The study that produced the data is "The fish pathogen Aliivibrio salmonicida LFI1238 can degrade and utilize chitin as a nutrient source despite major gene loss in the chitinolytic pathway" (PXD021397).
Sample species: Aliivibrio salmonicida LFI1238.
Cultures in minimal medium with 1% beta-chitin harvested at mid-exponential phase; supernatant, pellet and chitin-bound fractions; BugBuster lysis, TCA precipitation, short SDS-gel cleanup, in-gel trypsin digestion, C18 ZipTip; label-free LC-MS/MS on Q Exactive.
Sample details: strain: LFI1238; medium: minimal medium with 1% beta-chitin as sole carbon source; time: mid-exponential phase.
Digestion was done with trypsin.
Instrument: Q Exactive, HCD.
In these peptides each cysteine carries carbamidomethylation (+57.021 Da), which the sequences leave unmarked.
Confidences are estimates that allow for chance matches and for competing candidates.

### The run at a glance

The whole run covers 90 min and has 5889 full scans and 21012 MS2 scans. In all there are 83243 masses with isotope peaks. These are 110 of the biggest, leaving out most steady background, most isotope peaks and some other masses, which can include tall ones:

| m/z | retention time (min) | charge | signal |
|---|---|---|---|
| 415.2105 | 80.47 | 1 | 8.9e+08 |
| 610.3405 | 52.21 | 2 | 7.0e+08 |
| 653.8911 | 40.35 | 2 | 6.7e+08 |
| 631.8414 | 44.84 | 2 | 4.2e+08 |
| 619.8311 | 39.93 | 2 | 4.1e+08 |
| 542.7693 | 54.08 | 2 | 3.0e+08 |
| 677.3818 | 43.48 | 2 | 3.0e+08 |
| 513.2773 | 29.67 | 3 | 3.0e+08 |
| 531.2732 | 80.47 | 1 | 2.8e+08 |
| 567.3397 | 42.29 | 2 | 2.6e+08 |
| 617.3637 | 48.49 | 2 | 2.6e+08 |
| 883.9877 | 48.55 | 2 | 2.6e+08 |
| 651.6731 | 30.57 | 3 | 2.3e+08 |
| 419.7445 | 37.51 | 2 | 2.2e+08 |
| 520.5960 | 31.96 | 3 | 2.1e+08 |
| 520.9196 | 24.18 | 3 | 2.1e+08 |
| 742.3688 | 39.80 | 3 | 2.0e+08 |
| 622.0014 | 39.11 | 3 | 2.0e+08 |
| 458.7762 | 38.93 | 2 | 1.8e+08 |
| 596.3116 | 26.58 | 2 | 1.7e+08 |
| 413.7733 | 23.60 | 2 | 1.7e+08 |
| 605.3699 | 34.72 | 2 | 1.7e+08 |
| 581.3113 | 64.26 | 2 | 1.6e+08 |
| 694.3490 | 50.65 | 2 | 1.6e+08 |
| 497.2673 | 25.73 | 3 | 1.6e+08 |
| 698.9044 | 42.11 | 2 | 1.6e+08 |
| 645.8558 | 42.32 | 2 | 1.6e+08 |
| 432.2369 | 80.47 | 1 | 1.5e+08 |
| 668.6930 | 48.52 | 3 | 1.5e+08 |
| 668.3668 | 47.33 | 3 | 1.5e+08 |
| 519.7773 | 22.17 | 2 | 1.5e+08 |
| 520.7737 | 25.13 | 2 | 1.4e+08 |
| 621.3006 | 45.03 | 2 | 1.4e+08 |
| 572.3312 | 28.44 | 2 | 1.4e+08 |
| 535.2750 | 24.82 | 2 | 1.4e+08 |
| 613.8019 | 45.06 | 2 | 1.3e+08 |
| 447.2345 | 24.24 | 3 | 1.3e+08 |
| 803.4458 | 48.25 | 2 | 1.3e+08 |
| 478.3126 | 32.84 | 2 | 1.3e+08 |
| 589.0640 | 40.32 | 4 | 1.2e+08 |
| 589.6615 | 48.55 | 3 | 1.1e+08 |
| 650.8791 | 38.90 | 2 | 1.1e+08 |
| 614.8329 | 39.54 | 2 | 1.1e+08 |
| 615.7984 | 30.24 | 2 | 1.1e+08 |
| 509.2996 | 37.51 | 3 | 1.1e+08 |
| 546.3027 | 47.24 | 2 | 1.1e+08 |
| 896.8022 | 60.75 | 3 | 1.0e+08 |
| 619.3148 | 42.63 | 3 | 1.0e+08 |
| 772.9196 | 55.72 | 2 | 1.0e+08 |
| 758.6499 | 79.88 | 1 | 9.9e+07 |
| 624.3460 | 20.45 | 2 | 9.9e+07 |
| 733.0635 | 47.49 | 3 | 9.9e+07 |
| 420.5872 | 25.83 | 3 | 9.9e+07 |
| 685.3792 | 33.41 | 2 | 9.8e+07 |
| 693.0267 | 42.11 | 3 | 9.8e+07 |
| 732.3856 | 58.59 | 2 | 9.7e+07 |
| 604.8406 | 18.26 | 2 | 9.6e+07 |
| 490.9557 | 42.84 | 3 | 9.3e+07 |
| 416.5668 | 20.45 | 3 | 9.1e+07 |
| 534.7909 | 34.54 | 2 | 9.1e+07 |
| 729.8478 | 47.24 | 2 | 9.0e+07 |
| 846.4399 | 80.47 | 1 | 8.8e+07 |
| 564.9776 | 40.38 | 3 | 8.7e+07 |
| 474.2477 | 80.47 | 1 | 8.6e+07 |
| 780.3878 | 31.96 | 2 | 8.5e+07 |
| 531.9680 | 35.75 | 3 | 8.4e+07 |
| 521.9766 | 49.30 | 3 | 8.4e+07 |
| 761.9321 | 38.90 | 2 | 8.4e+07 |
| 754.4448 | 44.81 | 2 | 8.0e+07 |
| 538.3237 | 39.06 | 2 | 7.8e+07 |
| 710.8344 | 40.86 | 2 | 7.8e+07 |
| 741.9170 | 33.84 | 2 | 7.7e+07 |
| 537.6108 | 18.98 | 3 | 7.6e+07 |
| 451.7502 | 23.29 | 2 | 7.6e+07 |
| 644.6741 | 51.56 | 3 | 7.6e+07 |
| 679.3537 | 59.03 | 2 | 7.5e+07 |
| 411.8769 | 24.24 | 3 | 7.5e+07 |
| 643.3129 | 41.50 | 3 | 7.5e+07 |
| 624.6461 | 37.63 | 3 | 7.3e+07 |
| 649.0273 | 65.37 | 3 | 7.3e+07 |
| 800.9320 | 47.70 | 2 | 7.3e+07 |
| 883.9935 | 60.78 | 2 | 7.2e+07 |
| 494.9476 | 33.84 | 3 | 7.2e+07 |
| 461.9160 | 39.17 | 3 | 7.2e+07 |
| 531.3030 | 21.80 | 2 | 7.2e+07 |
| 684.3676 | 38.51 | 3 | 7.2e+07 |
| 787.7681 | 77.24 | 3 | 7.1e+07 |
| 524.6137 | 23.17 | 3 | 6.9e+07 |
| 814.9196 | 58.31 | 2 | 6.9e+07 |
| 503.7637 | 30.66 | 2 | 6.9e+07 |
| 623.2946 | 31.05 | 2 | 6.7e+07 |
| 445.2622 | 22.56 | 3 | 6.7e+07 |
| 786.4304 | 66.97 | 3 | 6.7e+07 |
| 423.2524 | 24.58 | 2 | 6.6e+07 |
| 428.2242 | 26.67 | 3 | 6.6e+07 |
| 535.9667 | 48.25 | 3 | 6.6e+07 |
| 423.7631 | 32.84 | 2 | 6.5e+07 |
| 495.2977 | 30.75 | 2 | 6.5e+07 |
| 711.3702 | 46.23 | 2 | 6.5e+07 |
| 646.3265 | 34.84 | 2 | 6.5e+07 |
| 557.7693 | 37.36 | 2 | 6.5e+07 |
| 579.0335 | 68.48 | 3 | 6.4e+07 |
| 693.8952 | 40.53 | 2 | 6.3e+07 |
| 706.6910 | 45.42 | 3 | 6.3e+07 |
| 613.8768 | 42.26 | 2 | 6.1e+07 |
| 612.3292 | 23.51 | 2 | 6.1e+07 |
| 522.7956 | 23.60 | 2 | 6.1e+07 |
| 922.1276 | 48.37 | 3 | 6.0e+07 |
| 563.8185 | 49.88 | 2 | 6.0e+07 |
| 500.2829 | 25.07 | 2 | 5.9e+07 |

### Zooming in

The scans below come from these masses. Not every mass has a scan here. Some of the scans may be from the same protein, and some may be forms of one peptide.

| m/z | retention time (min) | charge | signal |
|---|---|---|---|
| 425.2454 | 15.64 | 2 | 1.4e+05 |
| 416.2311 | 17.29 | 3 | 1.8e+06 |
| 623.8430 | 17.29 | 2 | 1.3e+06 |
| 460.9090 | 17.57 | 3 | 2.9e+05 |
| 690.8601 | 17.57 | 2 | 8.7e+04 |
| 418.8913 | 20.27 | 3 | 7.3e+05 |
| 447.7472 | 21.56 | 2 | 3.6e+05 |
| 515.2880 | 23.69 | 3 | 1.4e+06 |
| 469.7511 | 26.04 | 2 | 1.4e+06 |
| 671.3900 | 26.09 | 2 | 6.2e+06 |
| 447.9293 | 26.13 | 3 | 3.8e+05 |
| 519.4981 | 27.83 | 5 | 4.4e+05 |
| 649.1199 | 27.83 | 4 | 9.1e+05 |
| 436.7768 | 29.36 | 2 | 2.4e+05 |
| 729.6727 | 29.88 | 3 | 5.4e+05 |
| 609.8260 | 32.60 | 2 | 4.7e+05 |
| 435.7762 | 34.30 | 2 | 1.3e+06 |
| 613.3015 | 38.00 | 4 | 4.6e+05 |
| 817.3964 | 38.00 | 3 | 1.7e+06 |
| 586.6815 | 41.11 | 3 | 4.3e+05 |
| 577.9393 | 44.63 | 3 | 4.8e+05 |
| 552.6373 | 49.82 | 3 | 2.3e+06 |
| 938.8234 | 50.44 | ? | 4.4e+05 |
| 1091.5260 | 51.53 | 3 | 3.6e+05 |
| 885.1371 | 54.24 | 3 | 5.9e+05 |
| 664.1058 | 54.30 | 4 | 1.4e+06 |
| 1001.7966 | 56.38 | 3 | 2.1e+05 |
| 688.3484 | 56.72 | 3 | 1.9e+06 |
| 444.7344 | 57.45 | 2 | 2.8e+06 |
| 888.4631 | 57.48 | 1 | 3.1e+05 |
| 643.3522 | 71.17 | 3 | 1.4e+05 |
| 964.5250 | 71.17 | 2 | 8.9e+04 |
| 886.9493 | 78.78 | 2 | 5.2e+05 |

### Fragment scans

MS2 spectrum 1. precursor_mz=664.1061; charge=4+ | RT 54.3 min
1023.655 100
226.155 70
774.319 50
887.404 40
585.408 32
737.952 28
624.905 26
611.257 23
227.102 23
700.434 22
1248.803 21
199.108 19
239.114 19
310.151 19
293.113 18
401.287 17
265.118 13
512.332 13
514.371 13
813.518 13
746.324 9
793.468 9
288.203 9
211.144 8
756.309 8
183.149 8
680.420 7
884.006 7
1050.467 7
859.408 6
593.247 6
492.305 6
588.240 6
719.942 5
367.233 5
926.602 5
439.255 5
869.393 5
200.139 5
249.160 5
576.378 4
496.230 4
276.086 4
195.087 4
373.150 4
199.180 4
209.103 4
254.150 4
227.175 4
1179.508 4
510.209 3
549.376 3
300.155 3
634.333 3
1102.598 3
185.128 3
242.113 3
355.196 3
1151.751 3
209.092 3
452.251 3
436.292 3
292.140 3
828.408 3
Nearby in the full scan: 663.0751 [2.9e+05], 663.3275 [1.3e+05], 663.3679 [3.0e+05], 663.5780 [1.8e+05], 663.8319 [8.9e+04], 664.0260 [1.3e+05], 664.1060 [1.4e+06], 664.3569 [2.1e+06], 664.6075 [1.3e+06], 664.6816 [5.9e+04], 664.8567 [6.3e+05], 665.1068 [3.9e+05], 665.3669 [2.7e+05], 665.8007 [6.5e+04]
Leading candidate: THAWDYIYEPEPKPLLDALLIR
Posterior probability: 99%
Other candidates: nothing close
Peak annotations: 183.149 internal-PL-CO, 185.128 internal-AL, 199.108 internal-EP-CO, 199.180 internal-LL-CO, 209.092 internal-EP-H2O, 209.103 internal-HA, 211.144 internal-PL, 226.155 internal-PK, 227.102 internal-EP, 227.175 internal-LL, 239.114 b2, 265.118 internal-YE-CO, 288.203 y2, 292.140 b3-H2O, 293.113 internal-YE, 300.155 internal-LDA, 310.151 b3, 355.196 internal-EPK, 373.150 internal-AWD, 401.287 y3, 436.292 internal-PKPL, 439.255 internal-PLLD, 452.251 internal-PEPK, 492.305 y13+++, 496.230 b4, 510.209 internal-HAWD, 512.332 y9++, 514.371 y4, 549.376 internal-PKPLL, 576.378 y10++, 585.408 y5, 593.247 b5-H2O, 611.257 b5, 624.905 y11++, 680.420 y12-H2O++, 700.434 y6, 737.952 y13++, 746.324 a6, 756.309 b6-H2O, 774.319 b6, 793.468 y14-H2O++, 813.518 y7, 859.408 a7, 869.393 b7-H2O, 884.006 y15++, 887.404 b7, 926.602 y8, 1023.655 y9, 1050.467 b8, 1151.751 y10, 1179.508 b9, 1248.803 y11

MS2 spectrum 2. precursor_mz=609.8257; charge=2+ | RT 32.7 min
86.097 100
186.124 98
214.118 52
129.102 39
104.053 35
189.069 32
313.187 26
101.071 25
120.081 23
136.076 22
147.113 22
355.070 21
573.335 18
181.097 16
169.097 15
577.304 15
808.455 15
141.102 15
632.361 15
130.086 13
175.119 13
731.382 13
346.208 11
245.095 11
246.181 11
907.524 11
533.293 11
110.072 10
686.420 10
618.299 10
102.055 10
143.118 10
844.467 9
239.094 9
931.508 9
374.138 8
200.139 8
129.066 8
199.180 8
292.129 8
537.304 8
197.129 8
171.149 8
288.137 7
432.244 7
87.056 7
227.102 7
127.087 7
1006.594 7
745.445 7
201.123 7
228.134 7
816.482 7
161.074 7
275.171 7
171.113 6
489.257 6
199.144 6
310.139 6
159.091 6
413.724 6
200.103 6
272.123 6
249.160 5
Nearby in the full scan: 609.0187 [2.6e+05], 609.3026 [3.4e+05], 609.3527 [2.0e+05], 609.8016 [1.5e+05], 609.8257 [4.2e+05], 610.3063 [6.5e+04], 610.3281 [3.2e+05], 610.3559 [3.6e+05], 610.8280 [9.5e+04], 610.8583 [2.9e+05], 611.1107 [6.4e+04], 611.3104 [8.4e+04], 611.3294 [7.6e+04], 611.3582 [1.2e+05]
Leading candidate: MGVDAIVTGEVK
Posterior probability: 99%
Other candidates: nothing close
Peak annotations: 86.097 imm L/I, 102.055 imm E, 104.053 imm M, 129.102 y1-H2O, 130.086 y1-NH3, 147.113 y1, 161.074 a2, 189.069 b2, 246.181 y2, 272.123 internal-GVD, 288.137 b3, 432.244 y4, 533.293 y5, 632.361 y6, 745.445 y7, 816.482 y8, 931.508 y9
Another precursor seems to contribute: NVVVSLAYQVK (2+, m/z 610.36): 214.118 b2, 313.187 b3, 537.304 y4, 808.455 y7, 907.524 y8, 1006.594 y9

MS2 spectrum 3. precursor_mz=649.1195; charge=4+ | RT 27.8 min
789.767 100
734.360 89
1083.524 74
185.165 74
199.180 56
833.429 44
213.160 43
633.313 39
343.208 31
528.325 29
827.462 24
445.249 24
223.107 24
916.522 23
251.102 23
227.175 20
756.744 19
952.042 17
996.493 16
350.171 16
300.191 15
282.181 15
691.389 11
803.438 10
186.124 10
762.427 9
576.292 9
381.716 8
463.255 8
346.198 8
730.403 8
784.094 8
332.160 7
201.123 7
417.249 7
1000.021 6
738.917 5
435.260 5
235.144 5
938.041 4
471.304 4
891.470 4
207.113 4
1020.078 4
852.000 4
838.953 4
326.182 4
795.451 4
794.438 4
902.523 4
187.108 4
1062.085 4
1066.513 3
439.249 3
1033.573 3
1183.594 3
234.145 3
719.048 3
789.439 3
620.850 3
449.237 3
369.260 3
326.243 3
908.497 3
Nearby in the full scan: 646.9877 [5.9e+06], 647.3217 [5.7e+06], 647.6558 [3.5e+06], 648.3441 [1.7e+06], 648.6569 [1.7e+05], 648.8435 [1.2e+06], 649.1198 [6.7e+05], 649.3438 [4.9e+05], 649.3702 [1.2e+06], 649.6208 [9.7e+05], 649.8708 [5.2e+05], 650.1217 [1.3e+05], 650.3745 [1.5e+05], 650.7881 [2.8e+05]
Leading candidate: LIVIRPQGQEGREILEAYGKPAR
Posterior probability: 99%
Other candidates: nothing close
Peak annotations: 199.180 a2, 227.175 b2, 326.182 y3-NH3, 326.243 b3, 343.208 y3, 346.198 y6++, 369.260 internal-VIR, 381.716 y7++, 471.304 y4, 528.325 y5, 620.850 y22++++, 691.389 y6, 719.048 y19+++, 730.403 y13++, 738.917 b13++, 756.744 y20+++, 762.427 y7, 789.767 y21+++, 827.462 y22+++, 852.000 b15++, 891.470 y8, 916.522 b16++, 952.042 b17++, 1000.021 y18++, 1033.573 b18++, 1062.085 b19++

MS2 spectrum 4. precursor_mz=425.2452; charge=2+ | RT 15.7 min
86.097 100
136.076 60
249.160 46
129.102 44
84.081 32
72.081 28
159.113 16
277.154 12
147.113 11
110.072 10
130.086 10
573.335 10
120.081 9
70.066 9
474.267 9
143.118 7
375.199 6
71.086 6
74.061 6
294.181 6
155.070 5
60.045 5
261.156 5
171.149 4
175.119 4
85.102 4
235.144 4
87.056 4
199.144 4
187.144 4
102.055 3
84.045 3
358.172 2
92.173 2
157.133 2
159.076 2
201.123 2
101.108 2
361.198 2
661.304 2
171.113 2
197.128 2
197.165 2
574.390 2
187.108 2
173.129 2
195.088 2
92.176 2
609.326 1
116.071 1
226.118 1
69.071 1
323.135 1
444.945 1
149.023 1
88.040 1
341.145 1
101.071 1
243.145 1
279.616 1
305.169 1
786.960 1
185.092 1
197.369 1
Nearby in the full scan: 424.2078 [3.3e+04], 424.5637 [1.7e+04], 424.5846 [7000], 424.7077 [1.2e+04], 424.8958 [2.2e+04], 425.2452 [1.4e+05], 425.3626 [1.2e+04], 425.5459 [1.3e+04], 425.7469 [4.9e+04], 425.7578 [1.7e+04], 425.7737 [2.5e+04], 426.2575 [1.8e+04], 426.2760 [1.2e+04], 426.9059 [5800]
Leading candidate: LYVVNNK
Posterior probability: 99%
Other candidates: nothing close
Peak annotations: 72.081 imm V, 84.081 imm K-NH3, 86.097 imm L/I, 87.056 imm N, 101.108 imm K, 129.102 y1-H2O, 130.086 y1-NH3, 136.076 imm Y, 147.113 y1, 171.149 internal-VV-CO, 199.144 internal-VV, 243.145 y2-H2O, 249.160 a2, 261.156 y2, 277.154 b2, 358.172 y3-NH3, 375.199 y3, 474.267 y4, 573.335 y5

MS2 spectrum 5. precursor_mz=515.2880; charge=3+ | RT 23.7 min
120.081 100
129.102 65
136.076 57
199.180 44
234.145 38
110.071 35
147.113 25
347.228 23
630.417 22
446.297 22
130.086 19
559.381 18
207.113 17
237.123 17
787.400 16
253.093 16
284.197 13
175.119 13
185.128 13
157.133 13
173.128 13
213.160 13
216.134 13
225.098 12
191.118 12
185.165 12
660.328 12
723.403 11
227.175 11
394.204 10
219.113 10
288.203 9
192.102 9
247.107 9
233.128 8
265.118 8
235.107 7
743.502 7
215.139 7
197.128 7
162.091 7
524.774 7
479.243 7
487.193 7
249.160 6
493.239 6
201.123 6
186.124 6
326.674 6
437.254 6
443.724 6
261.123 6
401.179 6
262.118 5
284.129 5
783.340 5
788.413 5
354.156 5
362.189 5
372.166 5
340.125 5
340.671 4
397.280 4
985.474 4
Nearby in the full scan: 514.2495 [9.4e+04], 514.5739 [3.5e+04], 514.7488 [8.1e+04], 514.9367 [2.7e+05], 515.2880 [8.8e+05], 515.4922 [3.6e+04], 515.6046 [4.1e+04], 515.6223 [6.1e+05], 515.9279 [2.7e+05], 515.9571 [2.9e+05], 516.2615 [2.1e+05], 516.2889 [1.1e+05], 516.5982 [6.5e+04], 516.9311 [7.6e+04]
Leading candidate: FSHDGKELAIVLSK
Posterior probability: 99%
Other candidates: nothing close
Peak annotations: 110.071 imm H, 120.081 imm F, 129.102 y1-H2O, 130.086 y1-NH3, 147.113 y1, 157.133 internal-LA-CO, 173.128 internal-LS-CO, 185.128 internal-LA, 185.165 internal-IV-CO, 186.124 internal-GK, 201.123 internal-LS, 207.113 a2, 213.160 internal-IV, 215.139 y4-NH3++, 216.134 y2-H2O, 225.098 internal-SH, 234.145 y2, 235.107 b2, 253.093 internal-HD, 284.197 internal-AIV, 340.125 internal-SHD, 347.228 y3, 354.156 b3-H2O, 372.166 b3, 397.280 internal-LAIV, 401.179 b7++, 437.254 y12+++, 446.297 y4, 487.193 b4, 493.239 b9++, 559.381 y5, 630.417 y6, 743.502 y7, 783.340 b7-H2O, 985.474 b9

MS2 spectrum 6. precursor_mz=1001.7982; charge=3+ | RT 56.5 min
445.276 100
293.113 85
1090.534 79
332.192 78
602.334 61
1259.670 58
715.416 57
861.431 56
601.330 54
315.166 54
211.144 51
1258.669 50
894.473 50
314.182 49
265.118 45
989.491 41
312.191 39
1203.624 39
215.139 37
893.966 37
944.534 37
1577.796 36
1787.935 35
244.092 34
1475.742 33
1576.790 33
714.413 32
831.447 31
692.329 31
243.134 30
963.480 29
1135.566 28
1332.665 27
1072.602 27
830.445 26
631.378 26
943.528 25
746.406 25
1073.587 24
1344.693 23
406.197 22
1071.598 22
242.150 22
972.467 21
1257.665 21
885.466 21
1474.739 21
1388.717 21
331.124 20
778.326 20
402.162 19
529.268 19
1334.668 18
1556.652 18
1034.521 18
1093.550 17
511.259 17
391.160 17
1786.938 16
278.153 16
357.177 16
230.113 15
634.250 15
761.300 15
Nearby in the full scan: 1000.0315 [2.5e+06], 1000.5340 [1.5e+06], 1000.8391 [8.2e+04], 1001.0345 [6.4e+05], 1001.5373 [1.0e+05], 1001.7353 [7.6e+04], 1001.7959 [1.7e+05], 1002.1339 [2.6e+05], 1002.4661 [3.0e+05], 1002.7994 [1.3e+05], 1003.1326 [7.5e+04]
Leading candidate: YELENEFLTMTDNAELTQDDSVIQGK
Posterior probability: 90%
Other candidates: nothing close
Peak annotations: 265.118 a2, 293.113 b2, 314.182 y3-H2O, 315.166 y3-NH3, 331.124 internal-TDN, 332.192 y3, 357.177 internal-LEN, 391.160 internal-NEF, 402.162 internal-TDNA, 406.197 b3, 445.276 y4, 631.378 y6, 746.406 y7, 761.300 b6-NH3, 778.326 b6, 861.431 y8, 972.467 y9-NH3, 989.491 y9, 1090.534 y10, 1203.624 y11, 1332.665 y12

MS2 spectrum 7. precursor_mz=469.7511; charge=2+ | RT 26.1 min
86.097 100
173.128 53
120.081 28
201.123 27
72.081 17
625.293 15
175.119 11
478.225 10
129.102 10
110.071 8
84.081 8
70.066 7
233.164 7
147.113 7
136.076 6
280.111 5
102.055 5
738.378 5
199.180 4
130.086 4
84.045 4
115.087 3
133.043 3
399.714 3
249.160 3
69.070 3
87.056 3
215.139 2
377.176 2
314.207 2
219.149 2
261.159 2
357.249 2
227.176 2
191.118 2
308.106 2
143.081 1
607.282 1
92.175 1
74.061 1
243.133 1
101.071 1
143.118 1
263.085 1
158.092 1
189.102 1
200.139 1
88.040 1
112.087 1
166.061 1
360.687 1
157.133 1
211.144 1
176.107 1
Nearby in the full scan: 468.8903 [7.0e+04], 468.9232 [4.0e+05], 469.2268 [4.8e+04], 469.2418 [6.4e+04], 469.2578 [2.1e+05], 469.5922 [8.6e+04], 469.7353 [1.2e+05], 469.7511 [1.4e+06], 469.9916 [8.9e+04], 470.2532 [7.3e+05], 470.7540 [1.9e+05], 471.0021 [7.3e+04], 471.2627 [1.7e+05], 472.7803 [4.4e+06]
Leading candidate: SLIFTSDR
Posterior probability: 99%
Other candidates: nothing close
Peak annotations: 74.061 imm T, 86.097 imm L/I, 88.040 imm D, 112.087 imm R-NH3, 120.081 imm F, 158.092 y1-NH3, 173.128 a2, 175.119 y1, 199.180 internal-LI-CO, 201.123 b2, 227.176 internal-LI, 233.164 internal-IF-CO, 261.159 internal-IF, 314.207 b3, 360.687 y6-H2O++, 377.176 y3, 478.225 y4, 607.282 y5-H2O, 625.293 y5, 738.378 y6

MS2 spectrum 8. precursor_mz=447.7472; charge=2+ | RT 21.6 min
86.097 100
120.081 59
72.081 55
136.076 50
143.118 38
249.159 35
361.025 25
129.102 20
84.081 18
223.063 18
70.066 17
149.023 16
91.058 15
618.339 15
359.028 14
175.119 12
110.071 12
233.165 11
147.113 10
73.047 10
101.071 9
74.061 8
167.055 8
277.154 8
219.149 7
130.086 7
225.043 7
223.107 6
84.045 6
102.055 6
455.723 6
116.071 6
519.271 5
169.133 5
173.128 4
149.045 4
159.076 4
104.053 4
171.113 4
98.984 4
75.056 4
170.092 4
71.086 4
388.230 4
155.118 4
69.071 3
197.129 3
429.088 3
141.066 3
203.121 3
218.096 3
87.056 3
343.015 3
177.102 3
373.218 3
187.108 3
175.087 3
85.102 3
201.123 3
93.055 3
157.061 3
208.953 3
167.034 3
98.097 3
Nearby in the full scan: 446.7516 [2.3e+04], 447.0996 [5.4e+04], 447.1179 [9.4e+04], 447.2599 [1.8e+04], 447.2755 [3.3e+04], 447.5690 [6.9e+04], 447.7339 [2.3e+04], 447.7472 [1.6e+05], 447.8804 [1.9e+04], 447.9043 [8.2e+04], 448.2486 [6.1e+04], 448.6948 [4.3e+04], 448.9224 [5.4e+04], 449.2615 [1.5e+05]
Leading candidate: YIVMVNR
Posterior probability: 95%
Other candidates: nothing close
Peak annotations: 72.081 imm V, 86.097 imm L/I, 87.056 imm N, 104.053 imm M, 136.076 imm Y, 175.119 y1, 249.159 a2, 277.154 b2, 388.230 y3, 519.271 y4, 618.339 y5

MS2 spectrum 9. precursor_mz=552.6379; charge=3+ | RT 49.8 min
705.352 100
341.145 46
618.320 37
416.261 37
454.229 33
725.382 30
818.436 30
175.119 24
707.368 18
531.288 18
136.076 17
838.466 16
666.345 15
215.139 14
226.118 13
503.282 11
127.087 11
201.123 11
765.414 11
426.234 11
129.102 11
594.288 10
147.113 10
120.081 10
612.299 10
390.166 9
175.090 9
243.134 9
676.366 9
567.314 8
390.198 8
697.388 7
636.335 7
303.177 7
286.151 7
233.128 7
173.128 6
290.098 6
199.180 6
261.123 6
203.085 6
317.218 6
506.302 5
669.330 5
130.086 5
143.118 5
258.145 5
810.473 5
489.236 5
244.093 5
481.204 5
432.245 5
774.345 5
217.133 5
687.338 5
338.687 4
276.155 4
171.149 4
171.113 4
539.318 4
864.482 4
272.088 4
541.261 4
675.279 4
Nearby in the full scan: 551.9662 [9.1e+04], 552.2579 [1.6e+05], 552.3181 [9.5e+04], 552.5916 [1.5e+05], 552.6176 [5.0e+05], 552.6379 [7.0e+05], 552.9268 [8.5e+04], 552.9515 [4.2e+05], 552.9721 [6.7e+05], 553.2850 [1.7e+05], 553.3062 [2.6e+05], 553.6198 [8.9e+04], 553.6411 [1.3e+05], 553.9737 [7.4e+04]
Leading candidate: LPQDISAIISSDLQR
Posterior probability: 99%
Other candidates: nothing close
Peak annotations: 173.128 internal-IS-CO, 175.119 y1, 201.123 internal-IS, 226.118 internal-PQ, 244.093 internal-QD, 272.088 internal-SSD-H2O, 286.151 y2-NH3, 290.098 internal-SSD, 303.177 y2, 341.145 internal-PQD, 416.261 y3, 426.234 a4, 454.229 b4, 531.288 y4, 539.318 a5, 541.261 internal-PQDIS, 567.314 b5, 612.299 internal-PQDISA, 618.320 y5, 636.335 b6-H2O, 687.338 y6-H2O, 697.388 a7, 705.352 y6, 707.368 b7-H2O, 725.382 b7, 810.473 a8, 818.436 y7, 838.466 b8
Another precursor seems to contribute: AMTPYEVVVYLNEK (3+, m/z 552.62): 147.113 y1, 203.085 b2, 276.155 y2, 390.198 y3, 503.282 y4, 666.345 y5, 765.414 y6, 864.482 y7

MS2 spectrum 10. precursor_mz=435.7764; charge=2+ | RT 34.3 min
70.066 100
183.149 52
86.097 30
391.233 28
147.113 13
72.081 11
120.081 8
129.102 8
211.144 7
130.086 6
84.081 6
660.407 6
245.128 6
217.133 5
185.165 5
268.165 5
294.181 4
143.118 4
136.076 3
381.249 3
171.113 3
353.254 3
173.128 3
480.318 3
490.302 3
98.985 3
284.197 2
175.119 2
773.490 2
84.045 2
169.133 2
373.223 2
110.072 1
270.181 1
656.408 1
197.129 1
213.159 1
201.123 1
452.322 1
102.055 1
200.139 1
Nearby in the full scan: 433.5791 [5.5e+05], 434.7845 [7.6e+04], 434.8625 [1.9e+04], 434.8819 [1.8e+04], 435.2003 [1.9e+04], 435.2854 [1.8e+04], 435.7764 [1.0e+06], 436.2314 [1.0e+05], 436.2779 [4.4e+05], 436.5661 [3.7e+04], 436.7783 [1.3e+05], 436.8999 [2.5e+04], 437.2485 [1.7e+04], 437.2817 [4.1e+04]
Leading candidate: PIGIVPFK
Posterior probability: 99%
Other candidates: nothing close
Peak annotations: 70.066 imm P, 72.081 imm V, 84.081 imm K-NH3, 86.097 imm L/I, 120.081 imm F, 129.102 y1-H2O, 130.086 y1-NH3, 143.118 internal-IG-CO, 147.113 y1, 169.133 internal-VP-CO, 171.113 internal-IG, 183.149 a2, 185.165 internal-IV-CO, 197.129 internal-VP, 211.144 b2, 213.159 internal-IV, 217.133 internal-PF-CO, 245.128 internal-PF, 268.165 b3, 270.181 internal-GIV, 284.197 internal-IGI, 294.181 y2, 353.254 a4, 373.223 y3-H2O, 381.249 b4, 391.233 y3, 452.322 a5, 480.318 b5, 490.302 y4, 660.407 y6, 773.490 y7

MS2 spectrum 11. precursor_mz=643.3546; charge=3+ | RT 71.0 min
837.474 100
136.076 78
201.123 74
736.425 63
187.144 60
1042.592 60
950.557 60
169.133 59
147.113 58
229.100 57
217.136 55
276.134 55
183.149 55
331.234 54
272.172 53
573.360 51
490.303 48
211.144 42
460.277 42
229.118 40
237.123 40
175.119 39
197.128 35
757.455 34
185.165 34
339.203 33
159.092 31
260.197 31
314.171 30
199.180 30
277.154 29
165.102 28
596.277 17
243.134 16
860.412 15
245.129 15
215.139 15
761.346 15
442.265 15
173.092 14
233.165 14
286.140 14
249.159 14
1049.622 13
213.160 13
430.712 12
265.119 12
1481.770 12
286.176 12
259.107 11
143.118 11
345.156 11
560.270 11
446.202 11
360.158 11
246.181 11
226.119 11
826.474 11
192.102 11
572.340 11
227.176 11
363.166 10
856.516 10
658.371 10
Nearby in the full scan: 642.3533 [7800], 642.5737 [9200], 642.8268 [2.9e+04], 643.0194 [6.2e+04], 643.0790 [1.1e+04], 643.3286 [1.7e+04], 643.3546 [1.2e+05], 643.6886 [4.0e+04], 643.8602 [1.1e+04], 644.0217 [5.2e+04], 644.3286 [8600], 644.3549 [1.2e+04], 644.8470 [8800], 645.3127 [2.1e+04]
Leading candidate: FQSTIDSVVLTYLEALK isolated at M+1
Posterior probability: 99%
Other candidates: nothing close
Peak annotations: 136.076 imm Y, 147.113 y1, 259.107 b2-NH3, 260.197 y2, 276.134 b2, 286.176 internal-SVV, 314.171 internal-LEA, 331.234 y3, 345.156 b3-H2O, 363.166 b3, 442.265 y4-H2O, 446.202 b4-H2O, 460.277 y4, 560.270 b5-NH3, 573.360 y5, 736.425 y6, 761.346 b7-H2O, 837.474 y7, 860.412 b8-H2O, 950.557 y8, 1049.622 y9

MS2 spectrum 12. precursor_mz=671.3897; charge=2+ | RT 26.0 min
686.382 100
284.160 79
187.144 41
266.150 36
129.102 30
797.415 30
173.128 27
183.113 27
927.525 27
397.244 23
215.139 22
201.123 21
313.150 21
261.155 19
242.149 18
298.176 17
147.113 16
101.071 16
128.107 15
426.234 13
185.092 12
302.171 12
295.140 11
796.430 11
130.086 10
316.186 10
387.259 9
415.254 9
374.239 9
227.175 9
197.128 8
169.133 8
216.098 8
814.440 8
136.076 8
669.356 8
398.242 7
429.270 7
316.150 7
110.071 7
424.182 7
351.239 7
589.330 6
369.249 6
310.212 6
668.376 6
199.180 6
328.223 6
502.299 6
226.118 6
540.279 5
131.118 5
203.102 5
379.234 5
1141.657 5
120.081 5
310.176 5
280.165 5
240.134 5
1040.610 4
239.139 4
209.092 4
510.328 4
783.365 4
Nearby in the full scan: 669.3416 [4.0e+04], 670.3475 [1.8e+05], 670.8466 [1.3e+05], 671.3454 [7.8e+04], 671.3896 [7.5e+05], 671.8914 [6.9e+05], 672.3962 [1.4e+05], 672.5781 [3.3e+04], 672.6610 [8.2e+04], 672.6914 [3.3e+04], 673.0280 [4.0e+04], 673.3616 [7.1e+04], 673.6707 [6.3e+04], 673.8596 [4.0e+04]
Leading candidate: VTTILQPSQLNK
Posterior probability: 99%
Other candidates: nothing close
Peak annotations: 101.071 imm Q, 129.102 y1-H2O, 130.086 y1-NH3, 147.113 y1, 173.128 a2, 183.113 b2-H2O, 185.092 internal-PS, 187.144 internal-TI-CO, 197.128 internal-TI-H2O, 199.180 internal-IL-CO, 201.123 b2, 203.102 internal-TT, 215.139 internal-TI, 216.098 internal-SQ, 226.118 internal-QP, 227.175 internal-IL, 242.149 internal-LQ, 261.155 y2, 284.160 b3-H2O, 295.140 internal-QPS-H2O, 298.176 internal-TTI-H2O, 302.171 b3, 310.212 internal-TIL-H2O, 313.150 internal-QPS, 316.186 internal-TTI, 328.223 internal-TIL, 374.239 y3, 387.259 a4, 397.244 b4-H2O, 415.254 b4, 426.234 internal-LQPS, 429.270 internal-TTIL, 502.299 y4, 510.328 b5-H2O, 540.279 internal-PSQLN, 589.330 y5, 668.376 y6-H2O, 669.356 y6-NH3, 686.382 y6, 796.430 y7-H2O, 797.415 y7-NH3, 814.440 y7, 927.525 y8, 1040.610 y9, 1141.657 y10

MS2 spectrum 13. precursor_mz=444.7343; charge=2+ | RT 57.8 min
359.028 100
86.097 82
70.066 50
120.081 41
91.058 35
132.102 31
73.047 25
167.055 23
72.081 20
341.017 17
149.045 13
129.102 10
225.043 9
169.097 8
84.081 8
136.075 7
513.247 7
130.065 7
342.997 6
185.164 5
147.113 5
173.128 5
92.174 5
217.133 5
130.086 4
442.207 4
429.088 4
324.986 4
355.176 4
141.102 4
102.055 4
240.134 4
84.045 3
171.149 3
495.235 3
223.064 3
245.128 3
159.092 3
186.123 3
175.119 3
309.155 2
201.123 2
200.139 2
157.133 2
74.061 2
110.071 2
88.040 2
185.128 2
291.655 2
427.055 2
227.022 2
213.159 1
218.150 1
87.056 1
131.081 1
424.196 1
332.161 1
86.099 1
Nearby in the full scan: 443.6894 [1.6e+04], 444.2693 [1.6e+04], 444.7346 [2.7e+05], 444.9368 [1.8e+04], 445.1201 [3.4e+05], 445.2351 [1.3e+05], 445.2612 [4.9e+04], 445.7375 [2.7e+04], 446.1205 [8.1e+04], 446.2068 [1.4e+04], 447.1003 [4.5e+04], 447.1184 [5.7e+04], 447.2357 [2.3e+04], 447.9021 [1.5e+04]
Leading candidate: APAWSPFL
Posterior probability: 95%
Other candidates: nothing close
Peak annotations: 70.066 imm P, 86.097 imm L/I, 120.081 imm F, 132.102 y1, 141.102 a2, 159.092 imm W, 169.097 b2, 240.134 b3, 332.161 internal-SPF, 355.176 internal-PAW, 442.207 internal-PAWS, 495.235 b5-H2O, 513.247 b5

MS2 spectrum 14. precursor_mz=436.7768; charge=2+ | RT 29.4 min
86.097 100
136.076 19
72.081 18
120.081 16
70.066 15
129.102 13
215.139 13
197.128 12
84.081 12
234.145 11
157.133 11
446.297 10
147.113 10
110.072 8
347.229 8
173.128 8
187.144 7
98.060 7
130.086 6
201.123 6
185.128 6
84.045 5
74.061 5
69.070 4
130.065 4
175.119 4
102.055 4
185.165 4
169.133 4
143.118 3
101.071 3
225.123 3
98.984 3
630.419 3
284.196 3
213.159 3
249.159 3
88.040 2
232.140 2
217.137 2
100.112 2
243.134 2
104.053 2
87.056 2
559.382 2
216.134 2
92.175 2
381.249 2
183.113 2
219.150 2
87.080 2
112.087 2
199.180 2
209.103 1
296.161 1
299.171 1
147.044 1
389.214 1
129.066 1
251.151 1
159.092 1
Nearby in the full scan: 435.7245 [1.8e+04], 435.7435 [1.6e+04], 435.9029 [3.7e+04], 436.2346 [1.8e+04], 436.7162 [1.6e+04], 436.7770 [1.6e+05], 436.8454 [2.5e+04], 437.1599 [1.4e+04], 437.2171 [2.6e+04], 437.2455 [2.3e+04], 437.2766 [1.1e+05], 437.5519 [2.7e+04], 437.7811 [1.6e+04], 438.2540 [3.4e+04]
Relative to scan 5, the neutral mass is about 671.30 Da lighter. Recurring here: that scan's y1, y2, y3, y4, y5 and y6.
Leading candidate: ELAIVLSK
Posterior probability: 99%
Other candidates: nothing close
Peak annotations: 72.081 imm V, 84.045 imm E-H2O, 84.081 imm K-NH3, 86.097 imm L/I, 102.055 a1, 129.102 y1-H2O, 130.086 y1-NH3, 147.113 y1, 157.133 internal-LA-CO, 173.128 internal-LS-CO, 183.113 internal-LS-H2O, 185.128 internal-LA, 185.165 internal-IV-CO, 201.123 internal-LS, 213.159 internal-IV, 215.139 a2, 216.134 y2-H2O, 225.123 b2-H2O, 234.145 y2, 243.134 b2, 284.196 internal-AIV, 296.161 b3-H2O, 347.229 y3, 446.297 y4, 559.382 y5, 630.419 y6

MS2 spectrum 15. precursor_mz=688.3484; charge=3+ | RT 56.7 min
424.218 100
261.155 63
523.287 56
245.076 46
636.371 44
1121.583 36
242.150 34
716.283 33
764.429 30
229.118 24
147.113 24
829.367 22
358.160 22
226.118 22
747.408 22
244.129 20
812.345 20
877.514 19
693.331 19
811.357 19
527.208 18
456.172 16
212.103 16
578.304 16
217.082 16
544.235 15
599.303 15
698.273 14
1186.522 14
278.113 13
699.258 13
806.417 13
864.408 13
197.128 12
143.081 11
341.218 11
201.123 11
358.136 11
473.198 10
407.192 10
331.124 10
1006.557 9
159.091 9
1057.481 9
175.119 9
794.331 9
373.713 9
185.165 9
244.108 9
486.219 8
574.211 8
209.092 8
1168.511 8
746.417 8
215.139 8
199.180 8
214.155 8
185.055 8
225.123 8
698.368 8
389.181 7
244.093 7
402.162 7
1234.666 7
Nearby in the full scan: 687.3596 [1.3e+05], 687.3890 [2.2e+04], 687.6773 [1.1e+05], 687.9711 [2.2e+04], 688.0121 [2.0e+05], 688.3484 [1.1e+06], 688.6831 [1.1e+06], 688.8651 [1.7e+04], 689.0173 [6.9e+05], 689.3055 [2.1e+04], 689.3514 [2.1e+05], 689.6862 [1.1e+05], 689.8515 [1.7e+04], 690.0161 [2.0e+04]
Leading candidate: AATDNAGDIIDELQLVYNK
Posterior probability: 99%
Other candidates: nothing close
Peak annotations: 143.081 b2, 147.113 y1, 201.123 internal-DI-CO, 214.155 internal-LQ-CO, 217.082 internal-TD, 226.118 b3-H2O, 229.118 internal-DI, 242.150 internal-LQ, 244.093 internal-AGD, 244.129 b3, 245.076 internal-DE, 261.155 y2, 278.113 internal-YN, 331.124 internal-TDN, 341.218 internal-QLV, 358.136 internal-DNAG, 358.160 internal-IDE, 402.162 internal-ATDN, 407.192 y3-NH3, 424.218 y3, 456.172 b5-NH3, 473.198 b5, 486.219 internal-DELQ, 523.287 y4, 527.208 b6-NH3, 544.235 b6, 636.371 y5, 698.273 b8-H2O, 699.258 b8-NH3, 716.283 b8, 747.408 y6-NH3, 764.429 y6, 811.357 b9-H2O, 812.345 b9-NH3, 829.367 b9, 877.514 y7, 1006.557 y8, 1057.481 b11, 1121.583 y9, 1168.511 b12-H2O, 1186.522 b12, 1234.666 y10

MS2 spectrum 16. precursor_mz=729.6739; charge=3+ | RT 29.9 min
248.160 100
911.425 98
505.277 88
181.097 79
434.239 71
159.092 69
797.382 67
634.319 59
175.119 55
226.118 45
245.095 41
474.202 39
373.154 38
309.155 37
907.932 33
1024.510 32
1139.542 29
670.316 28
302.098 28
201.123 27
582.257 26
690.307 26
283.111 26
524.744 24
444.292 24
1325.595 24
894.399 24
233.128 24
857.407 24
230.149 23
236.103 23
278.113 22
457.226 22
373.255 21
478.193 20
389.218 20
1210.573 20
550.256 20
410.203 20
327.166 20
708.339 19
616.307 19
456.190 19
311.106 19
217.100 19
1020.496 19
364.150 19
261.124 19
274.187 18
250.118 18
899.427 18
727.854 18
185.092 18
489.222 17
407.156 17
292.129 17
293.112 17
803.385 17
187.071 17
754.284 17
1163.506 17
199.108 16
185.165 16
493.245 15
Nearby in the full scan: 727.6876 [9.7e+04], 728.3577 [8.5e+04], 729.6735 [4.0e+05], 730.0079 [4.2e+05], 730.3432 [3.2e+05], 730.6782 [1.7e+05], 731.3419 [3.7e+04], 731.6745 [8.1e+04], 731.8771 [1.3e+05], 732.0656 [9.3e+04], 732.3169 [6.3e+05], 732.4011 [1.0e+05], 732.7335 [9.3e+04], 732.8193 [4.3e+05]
Leading candidate: M(+15.99)PQTPYKDADINYEAWTK
Posterior probability: 99%
Other candidates: nothing close
Peak annotations: 159.092 imm W, 181.097 b2-CH4SO, 187.071 internal-DA, 199.108 internal-TP, 217.100 a2, 226.118 internal-PQ, 230.149 y2-H2O, 233.128 internal-PY-CO, 245.095 b2, 248.160 y2, 250.118 internal-NY-CO, 261.124 internal-PY, 278.113 internal-NY, 293.112 internal-YE, 302.098 internal-DAD, 309.155 b3-CH4SO, 327.166 internal-PQT, 364.150 internal-YEA, 373.154 b3, 389.218 internal-PYK, 407.156 internal-NYE, 410.203 b4-CH4SO, 434.239 y3, 456.190 b4-H2O, 474.202 b4, 478.193 internal-NYEA, 489.222 b8++, 505.277 y4, 524.744 b9++, 582.257 b10++, 616.307 y5-H2O, 634.319 y5, 670.316 b6-CH4SO, 690.307 internal-PYKDAD, 708.339 parent-CH4SO+++, 797.382 y6, 857.407 y14++, 894.399 y7-NH3, 899.427 y15-NH3++, 907.932 y15++, 911.425 y7, 1020.496 y17++, 1024.510 y8, 1139.542 y9, 1163.506 b10, 1210.573 y10, 1325.595 y11

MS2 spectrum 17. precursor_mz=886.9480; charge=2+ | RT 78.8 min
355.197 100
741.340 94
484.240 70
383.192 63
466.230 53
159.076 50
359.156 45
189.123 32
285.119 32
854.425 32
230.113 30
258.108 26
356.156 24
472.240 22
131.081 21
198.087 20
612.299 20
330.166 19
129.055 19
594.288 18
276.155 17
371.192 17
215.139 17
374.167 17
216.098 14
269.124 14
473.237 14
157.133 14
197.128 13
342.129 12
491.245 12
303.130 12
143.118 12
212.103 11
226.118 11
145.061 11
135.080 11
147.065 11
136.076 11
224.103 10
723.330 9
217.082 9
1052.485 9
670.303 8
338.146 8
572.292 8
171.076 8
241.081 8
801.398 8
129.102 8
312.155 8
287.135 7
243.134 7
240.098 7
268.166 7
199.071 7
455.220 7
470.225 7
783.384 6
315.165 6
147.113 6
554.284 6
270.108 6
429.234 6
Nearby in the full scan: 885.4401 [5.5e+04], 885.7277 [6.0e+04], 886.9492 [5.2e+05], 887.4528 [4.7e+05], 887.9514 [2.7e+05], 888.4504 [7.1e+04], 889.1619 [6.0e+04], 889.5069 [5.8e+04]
Leading candidate: (-17.03)-QSAITQELSEIVSGASAV
Posterior probability: 99%
Other candidates: nothing close
Peak annotations: 171.076 a2, 189.123 y2, 198.087 internal-SGA-H2O, 199.071 b2, 212.103 internal-ASA-H2O, 216.098 internal-SGA, 230.113 internal-ASA, 270.108 b3, 276.155 y3, 287.135 internal-GASA, 303.130 internal-SGAS, 312.155 internal-ELS-H2O, 315.165 internal-VSGA, 330.166 internal-ELS, 355.197 a4, 359.156 internal-TQE, 371.192 internal-QEL, 383.192 b4, 429.234 internal-SEIV, 466.230 b5-H2O, 472.240 internal-ITQE, 473.237 y6-H2O, 484.240 b5, 491.245 y6, 594.288 b6-H2O, 612.299 b6, 723.330 b7-H2O, 741.340 b7, 854.425 b8, 1052.485 b10-H2O

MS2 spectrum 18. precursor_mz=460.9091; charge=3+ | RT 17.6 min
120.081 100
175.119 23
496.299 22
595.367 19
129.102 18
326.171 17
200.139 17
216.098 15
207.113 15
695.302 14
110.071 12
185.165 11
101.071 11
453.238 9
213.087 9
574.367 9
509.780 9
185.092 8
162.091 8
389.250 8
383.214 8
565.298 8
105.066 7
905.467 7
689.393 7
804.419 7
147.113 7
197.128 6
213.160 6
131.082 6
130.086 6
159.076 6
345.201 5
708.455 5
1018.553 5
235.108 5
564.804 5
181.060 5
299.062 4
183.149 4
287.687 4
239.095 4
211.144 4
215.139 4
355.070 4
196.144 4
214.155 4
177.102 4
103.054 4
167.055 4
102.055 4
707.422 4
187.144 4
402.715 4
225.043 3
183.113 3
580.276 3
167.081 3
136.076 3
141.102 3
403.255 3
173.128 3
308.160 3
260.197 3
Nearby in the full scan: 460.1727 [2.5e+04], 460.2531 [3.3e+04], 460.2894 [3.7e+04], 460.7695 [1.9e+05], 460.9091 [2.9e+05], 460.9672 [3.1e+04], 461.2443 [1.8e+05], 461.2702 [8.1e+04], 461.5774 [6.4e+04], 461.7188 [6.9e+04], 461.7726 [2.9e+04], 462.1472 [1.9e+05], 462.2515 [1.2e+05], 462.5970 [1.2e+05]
Leading candidate: FSQLTDDGKTLR
Posterior probability: 99%
Other candidates: nothing close
Peak annotations: 101.071 imm Q, 120.081 imm F, 175.119 y1, 187.144 internal-LT-CO, 197.128 internal-LT-H2O, 207.113 a2, 215.139 internal-LT, 216.098 internal-SQ, 235.108 b2, 287.687 y5++, 345.201 y6++, 389.250 y3, 402.715 y7++, 453.238 y8++, 509.780 y9++, 564.804 y10-H2O++, 565.298 y10-NH3++, 574.367 y5, 689.393 y6, 804.419 y7, 905.467 y8, 1018.553 y9

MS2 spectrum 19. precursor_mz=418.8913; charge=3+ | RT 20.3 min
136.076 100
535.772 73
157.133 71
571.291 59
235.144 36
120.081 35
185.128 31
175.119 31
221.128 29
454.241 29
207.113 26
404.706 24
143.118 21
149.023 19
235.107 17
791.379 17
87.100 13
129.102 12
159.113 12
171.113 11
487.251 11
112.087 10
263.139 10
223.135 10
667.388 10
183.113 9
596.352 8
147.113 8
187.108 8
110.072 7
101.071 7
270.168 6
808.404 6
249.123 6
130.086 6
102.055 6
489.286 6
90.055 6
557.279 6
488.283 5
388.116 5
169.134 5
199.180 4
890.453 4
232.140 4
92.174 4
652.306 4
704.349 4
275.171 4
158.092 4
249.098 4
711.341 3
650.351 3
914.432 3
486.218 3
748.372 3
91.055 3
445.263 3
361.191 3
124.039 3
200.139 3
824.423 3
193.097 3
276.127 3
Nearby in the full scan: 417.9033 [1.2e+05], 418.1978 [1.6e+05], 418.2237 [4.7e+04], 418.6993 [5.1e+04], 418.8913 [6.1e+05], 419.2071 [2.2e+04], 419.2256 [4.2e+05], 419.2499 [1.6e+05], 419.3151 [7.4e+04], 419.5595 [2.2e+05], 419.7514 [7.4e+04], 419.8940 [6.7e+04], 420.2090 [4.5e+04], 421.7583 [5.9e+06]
Leading candidate: LAYVSFENRR
Posterior probability: 99%
Other candidates: nothing close
Peak annotations: 102.055 imm E, 112.087 imm R-NH3, 120.081 imm F, 136.076 imm Y, 157.133 a2, 158.092 y1-NH3, 159.113 internal-VS-CO, 175.119 y1, 185.128 b2, 187.108 internal-VS, 207.113 internal-AY-CO, 223.135 y3++, 235.107 internal-AY, 235.144 internal-YV-CO, 263.139 internal-YV, 361.191 y5++, 404.706 y6++, 445.263 y3, 454.241 y7++, 535.772 y8++, 557.279 y4-NH3, 571.291 y9++, 704.349 y5-NH3, 791.379 y6-NH3, 808.404 y6, 890.453 y7-NH3

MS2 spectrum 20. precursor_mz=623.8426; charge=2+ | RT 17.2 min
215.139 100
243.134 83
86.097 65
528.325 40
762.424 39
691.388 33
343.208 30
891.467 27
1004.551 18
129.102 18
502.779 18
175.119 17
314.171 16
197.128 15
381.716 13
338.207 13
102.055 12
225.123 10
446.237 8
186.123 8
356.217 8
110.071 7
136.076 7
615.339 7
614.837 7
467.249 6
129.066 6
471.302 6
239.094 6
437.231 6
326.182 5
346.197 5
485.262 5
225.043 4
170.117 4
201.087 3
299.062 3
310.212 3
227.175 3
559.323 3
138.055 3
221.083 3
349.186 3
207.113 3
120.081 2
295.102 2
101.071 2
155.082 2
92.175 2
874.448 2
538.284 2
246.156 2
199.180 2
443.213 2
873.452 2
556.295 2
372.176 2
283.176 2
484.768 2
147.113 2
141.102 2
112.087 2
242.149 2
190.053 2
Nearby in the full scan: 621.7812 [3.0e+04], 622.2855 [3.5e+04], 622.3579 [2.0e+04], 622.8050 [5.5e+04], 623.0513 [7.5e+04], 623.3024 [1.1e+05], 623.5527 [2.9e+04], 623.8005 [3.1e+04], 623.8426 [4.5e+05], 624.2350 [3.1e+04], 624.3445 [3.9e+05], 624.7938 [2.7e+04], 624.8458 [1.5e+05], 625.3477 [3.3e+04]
Against scan 3, the neutral mass is about 1346.78 Da lighter. The peaks in common include that scan's y3, y4, y5, y6, y6++, y7, y7++ and y8.
Leading candidate: EILEAYGKPAR
Posterior probability: 99%
Other candidates: nothing close
Peak annotations: 86.097 imm L/I, 102.055 a1, 112.087 imm R-NH3, 136.076 imm Y, 175.119 y1, 186.123 internal-GK, 199.180 internal-IL-CO, 201.087 internal-EA, 215.139 a2, 225.123 b2-H2O, 227.175 internal-IL, 243.134 b2, 246.156 y2, 283.176 internal-GKP, 314.171 internal-LEA, 326.182 y3-NH3, 338.207 b3-H2O, 343.208 y3, 346.197 y6++, 349.186 internal-YGK, 356.217 b3, 381.716 y7++, 437.231 y8-H2O++, 446.237 y8++, 467.249 b4-H2O, 471.302 y4, 485.262 b4, 502.779 y9++, 528.325 y5, 538.284 b5-H2O, 556.295 b5, 559.323 y10++, 614.837 parent-H2O++, 615.339 parent-H2O++ iso1, 691.388 y6, 762.424 y7, 873.452 y8-H2O, 874.448 y8-NH3, 891.467 y8, 1004.551 y9

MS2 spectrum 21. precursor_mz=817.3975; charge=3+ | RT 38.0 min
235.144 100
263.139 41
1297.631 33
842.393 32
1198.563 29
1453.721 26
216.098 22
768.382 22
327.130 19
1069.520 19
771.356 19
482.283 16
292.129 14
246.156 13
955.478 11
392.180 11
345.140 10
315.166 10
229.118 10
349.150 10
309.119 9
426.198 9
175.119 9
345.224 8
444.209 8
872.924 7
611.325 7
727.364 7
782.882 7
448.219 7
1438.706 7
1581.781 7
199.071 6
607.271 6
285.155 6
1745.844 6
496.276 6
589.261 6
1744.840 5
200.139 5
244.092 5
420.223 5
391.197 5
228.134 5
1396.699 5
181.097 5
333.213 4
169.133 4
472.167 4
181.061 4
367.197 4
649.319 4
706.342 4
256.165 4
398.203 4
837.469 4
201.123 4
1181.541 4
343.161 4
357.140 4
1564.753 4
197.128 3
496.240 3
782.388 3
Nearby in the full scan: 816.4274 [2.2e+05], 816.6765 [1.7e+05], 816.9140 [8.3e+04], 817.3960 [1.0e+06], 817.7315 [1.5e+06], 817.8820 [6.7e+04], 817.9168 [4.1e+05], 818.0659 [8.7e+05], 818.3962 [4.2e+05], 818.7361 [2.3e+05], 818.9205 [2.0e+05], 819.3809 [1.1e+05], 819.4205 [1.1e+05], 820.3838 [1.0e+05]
Leading candidate: YVESQVYQGVVENLACEHVAR
Posterior probability: 99%
Other candidates: nothing close
Peak annotations: 175.119 y1, 200.139 internal-QV-CO, 201.123 internal-VE-CO, 216.098 internal-SQ, 228.134 internal-QV, 229.118 internal-VE, 235.144 a2, 244.092 internal-EN, 246.156 y2, 256.165 internal-GVV, 263.139 b2, 285.155 internal-QGV, 292.129 internal-YQ, 315.166 internal-SQV, 327.130 internal-ESQ-H2O, 343.161 internal-VEN, 345.140 internal-ESQ, 345.224 y3, 349.150 internal-YQG, 391.197 internal-QVY, 392.180 b3, 444.209 internal-VESQ, 448.219 internal-VYQG, 482.283 y4, 589.261 b5-H2O, 607.271 b5, 611.325 y5, 649.319 y11++, 706.342 b6, 727.364 y13++, 771.356 y6, 782.388 y14-H2O++, 782.882 y14-NH3++, 842.393 y7, 872.924 y15++, 955.478 y8, 1069.520 y9, 1181.541 y10-NH3, 1198.563 y10, 1297.631 y11, 1396.699 y12, 1453.721 y13, 1564.753 y14-NH3, 1581.781 y14, 1744.840 y15, 1745.844 y15 iso1
Another precursor seems to contribute: VPGSDDQVDLIYSVK (2+, m/z 817.92): 197.128 b2, 333.213 y3, 496.276 y4, 837.469 y7, 1438.706 y13

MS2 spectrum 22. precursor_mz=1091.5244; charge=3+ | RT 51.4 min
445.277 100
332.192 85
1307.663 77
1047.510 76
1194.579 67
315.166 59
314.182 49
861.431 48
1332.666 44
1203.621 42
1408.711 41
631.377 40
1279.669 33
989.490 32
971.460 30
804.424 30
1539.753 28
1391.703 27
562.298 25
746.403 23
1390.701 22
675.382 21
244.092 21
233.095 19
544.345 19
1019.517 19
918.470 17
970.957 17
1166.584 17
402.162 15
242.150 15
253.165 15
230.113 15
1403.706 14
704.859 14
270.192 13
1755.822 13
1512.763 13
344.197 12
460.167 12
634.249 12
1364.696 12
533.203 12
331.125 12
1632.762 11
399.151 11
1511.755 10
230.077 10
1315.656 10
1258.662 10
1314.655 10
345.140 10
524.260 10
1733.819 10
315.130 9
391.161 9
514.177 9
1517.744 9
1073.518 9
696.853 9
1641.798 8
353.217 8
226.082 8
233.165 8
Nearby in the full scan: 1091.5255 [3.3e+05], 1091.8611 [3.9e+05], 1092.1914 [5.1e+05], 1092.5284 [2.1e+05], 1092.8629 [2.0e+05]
Relative to scan 6, this peptide measures about 269.18 Da heavier. Shared peaks include scan 6's y3, y4, y6, y7, y8, y9, y11 and y12. Shifted by that mass: scan 6's b2 to 562.298 (b4 here), b3 to 675.382 (b5 here), b6 to 1047.510 (b8 here).
Leading candidate: LRYELENEFLTMTDNAELTQDDSVIQGK
Posterior probability: 99%
Other candidates: nothing close
Peak annotations: 226.082 internal-EN-H2O, 230.077 internal-DN, 230.113 internal-TQ, 233.095 internal-TM, 242.150 internal-IQ, 244.092 internal-EN, 253.165 b2-NH3, 270.192 b2, 314.182 y3-H2O, 315.130 internal-NAE, 315.166 y3-NH3, 331.125 internal-TDN, 332.192 y3, 345.140 internal-TQD, 391.161 internal-NEF, 402.162 internal-TDNA, 445.277 y4, 460.167 internal-TQDD, 524.260 b8++, 544.345 y5, 562.298 b4, 631.377 y6, 675.382 b5, 704.859 b11++, 746.403 y7, 804.424 b6, 861.431 y8, 918.470 b7, 970.957 b16++, 971.460 b16++ iso1, 989.490 y9, 1019.517 a8, 1047.510 b8, 1073.518 y10-NH3, 1166.584 a9, 1194.579 b9, 1203.621 y11, 1279.669 a10, 1307.663 b10, 1314.655 y12-H2O, 1315.656 y12-H2O iso1, 1332.666 y12, 1390.701 b11-H2O, 1391.703 b11-H2O iso1, 1403.706 y13, 1408.711 b11, 1511.755 a12, 1512.763 a12 iso1, 1517.744 y14, 1539.753 b12, 1632.762 y15, 1733.819 y16, 1755.822 b14

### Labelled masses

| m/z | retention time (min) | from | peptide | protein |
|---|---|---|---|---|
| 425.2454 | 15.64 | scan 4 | LYVVNNK | atpG |
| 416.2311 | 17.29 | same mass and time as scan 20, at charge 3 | EILEAYGKPAR | lptA |
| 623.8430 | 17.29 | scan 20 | EILEAYGKPAR | lptA |
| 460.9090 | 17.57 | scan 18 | FSQLTDDGKTLR | lptA |
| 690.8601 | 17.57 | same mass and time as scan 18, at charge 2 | FSQLTDDGKTLR | lptA |
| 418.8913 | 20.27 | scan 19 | LAYVSFENRR | tolB |
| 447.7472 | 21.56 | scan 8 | YIVMVNR | tolB |
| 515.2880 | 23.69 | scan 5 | FSHDGKELAIVLSK | tolB |
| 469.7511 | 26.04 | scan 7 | SLIFTSDR | tolB |
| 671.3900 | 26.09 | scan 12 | VTTILQPSQLNK | lptA |
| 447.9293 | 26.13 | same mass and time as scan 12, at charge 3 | VTTILQPSQLNK | lptA |
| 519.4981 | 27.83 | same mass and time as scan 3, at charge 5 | LIVIRPQGQEGREILEAYGKPAR | lptA |
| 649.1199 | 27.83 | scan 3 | LIVIRPQGQEGREILEAYGKPAR | lptA |
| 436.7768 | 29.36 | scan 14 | ELAIVLSK | tolB |
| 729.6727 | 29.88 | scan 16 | M(+15.99)PQTPYKDADINYEAWTK | tolB |
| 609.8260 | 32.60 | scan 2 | MGVDAIVTGEVK | tolB |
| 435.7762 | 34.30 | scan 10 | PIGIVPFK | tolB |
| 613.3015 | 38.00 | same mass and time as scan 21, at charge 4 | YVESQVYQGVVENLACEHVAR | atpG |
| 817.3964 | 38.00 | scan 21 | YVESQVYQGVVENLACEHVAR | atpG |
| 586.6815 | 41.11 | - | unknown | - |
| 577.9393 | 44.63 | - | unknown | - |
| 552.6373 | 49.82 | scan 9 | LPQDISAIISSDLQR | tolB |
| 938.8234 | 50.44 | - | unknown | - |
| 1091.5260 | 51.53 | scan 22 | LRYELENEFLTMTDNAELTQDDSVIQGK | lptA |
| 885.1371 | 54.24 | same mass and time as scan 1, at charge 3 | THAWDYIYEPEPKPLLDALLIR | atpG |
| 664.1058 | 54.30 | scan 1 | THAWDYIYEPEPKPLLDALLIR | atpG |
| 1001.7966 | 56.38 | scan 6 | YELENEFLTMTDNAELTQDDSVIQGK | lptA |
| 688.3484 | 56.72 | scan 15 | AATDNAGDIIDELQLVYNK | atpG |
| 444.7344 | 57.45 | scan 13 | APAWSPFL | tolB |
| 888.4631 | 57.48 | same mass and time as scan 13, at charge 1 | APAWSPFL | tolB |
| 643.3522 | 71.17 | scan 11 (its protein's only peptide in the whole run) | FQSTIDSVVLTYLEALK isolated at M+1 | D-2-hydroxyglutarate dehydrogenase (B6EHT4) (rests on one peptide) |
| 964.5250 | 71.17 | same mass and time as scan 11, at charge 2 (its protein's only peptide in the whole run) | FQSTIDSVVLTYLEALK isolated at M+1 | D-2-hydroxyglutarate dehydrogenase (B6EHT4) (rests on one peptide) |
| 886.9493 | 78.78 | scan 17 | (-17.03)-QSAITQELSEIVSGASAV | atpG |

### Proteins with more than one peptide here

- Scans 1, 4, 15, 17 and 21: 5 peptides of ATP synthase gamma chain (atpG, B6EHG5). These scans cover residues 168-174, 202-244, 250-268 and 271-288 of its 288 residues.
- Scans 2, 5, 7, 8, 9, 10, 13, 14, 16 and 19: 10 peptides of Tol-Pal system protein TolB (tolB, B6EGK3). These scans cover residues 37-44, 51-65, 77-106, 234-243, 271-284, 321-328, 365-371 and 443-450 of its 450 residues.
- Scans 3, 6, 12, 18, 20 and 22: 6 peptides of Lipopolysaccharide export system protein LptA (lptA, B6EMA4). These scans cover residues 65-99, 105-132 and 153-164 of its 166 residues.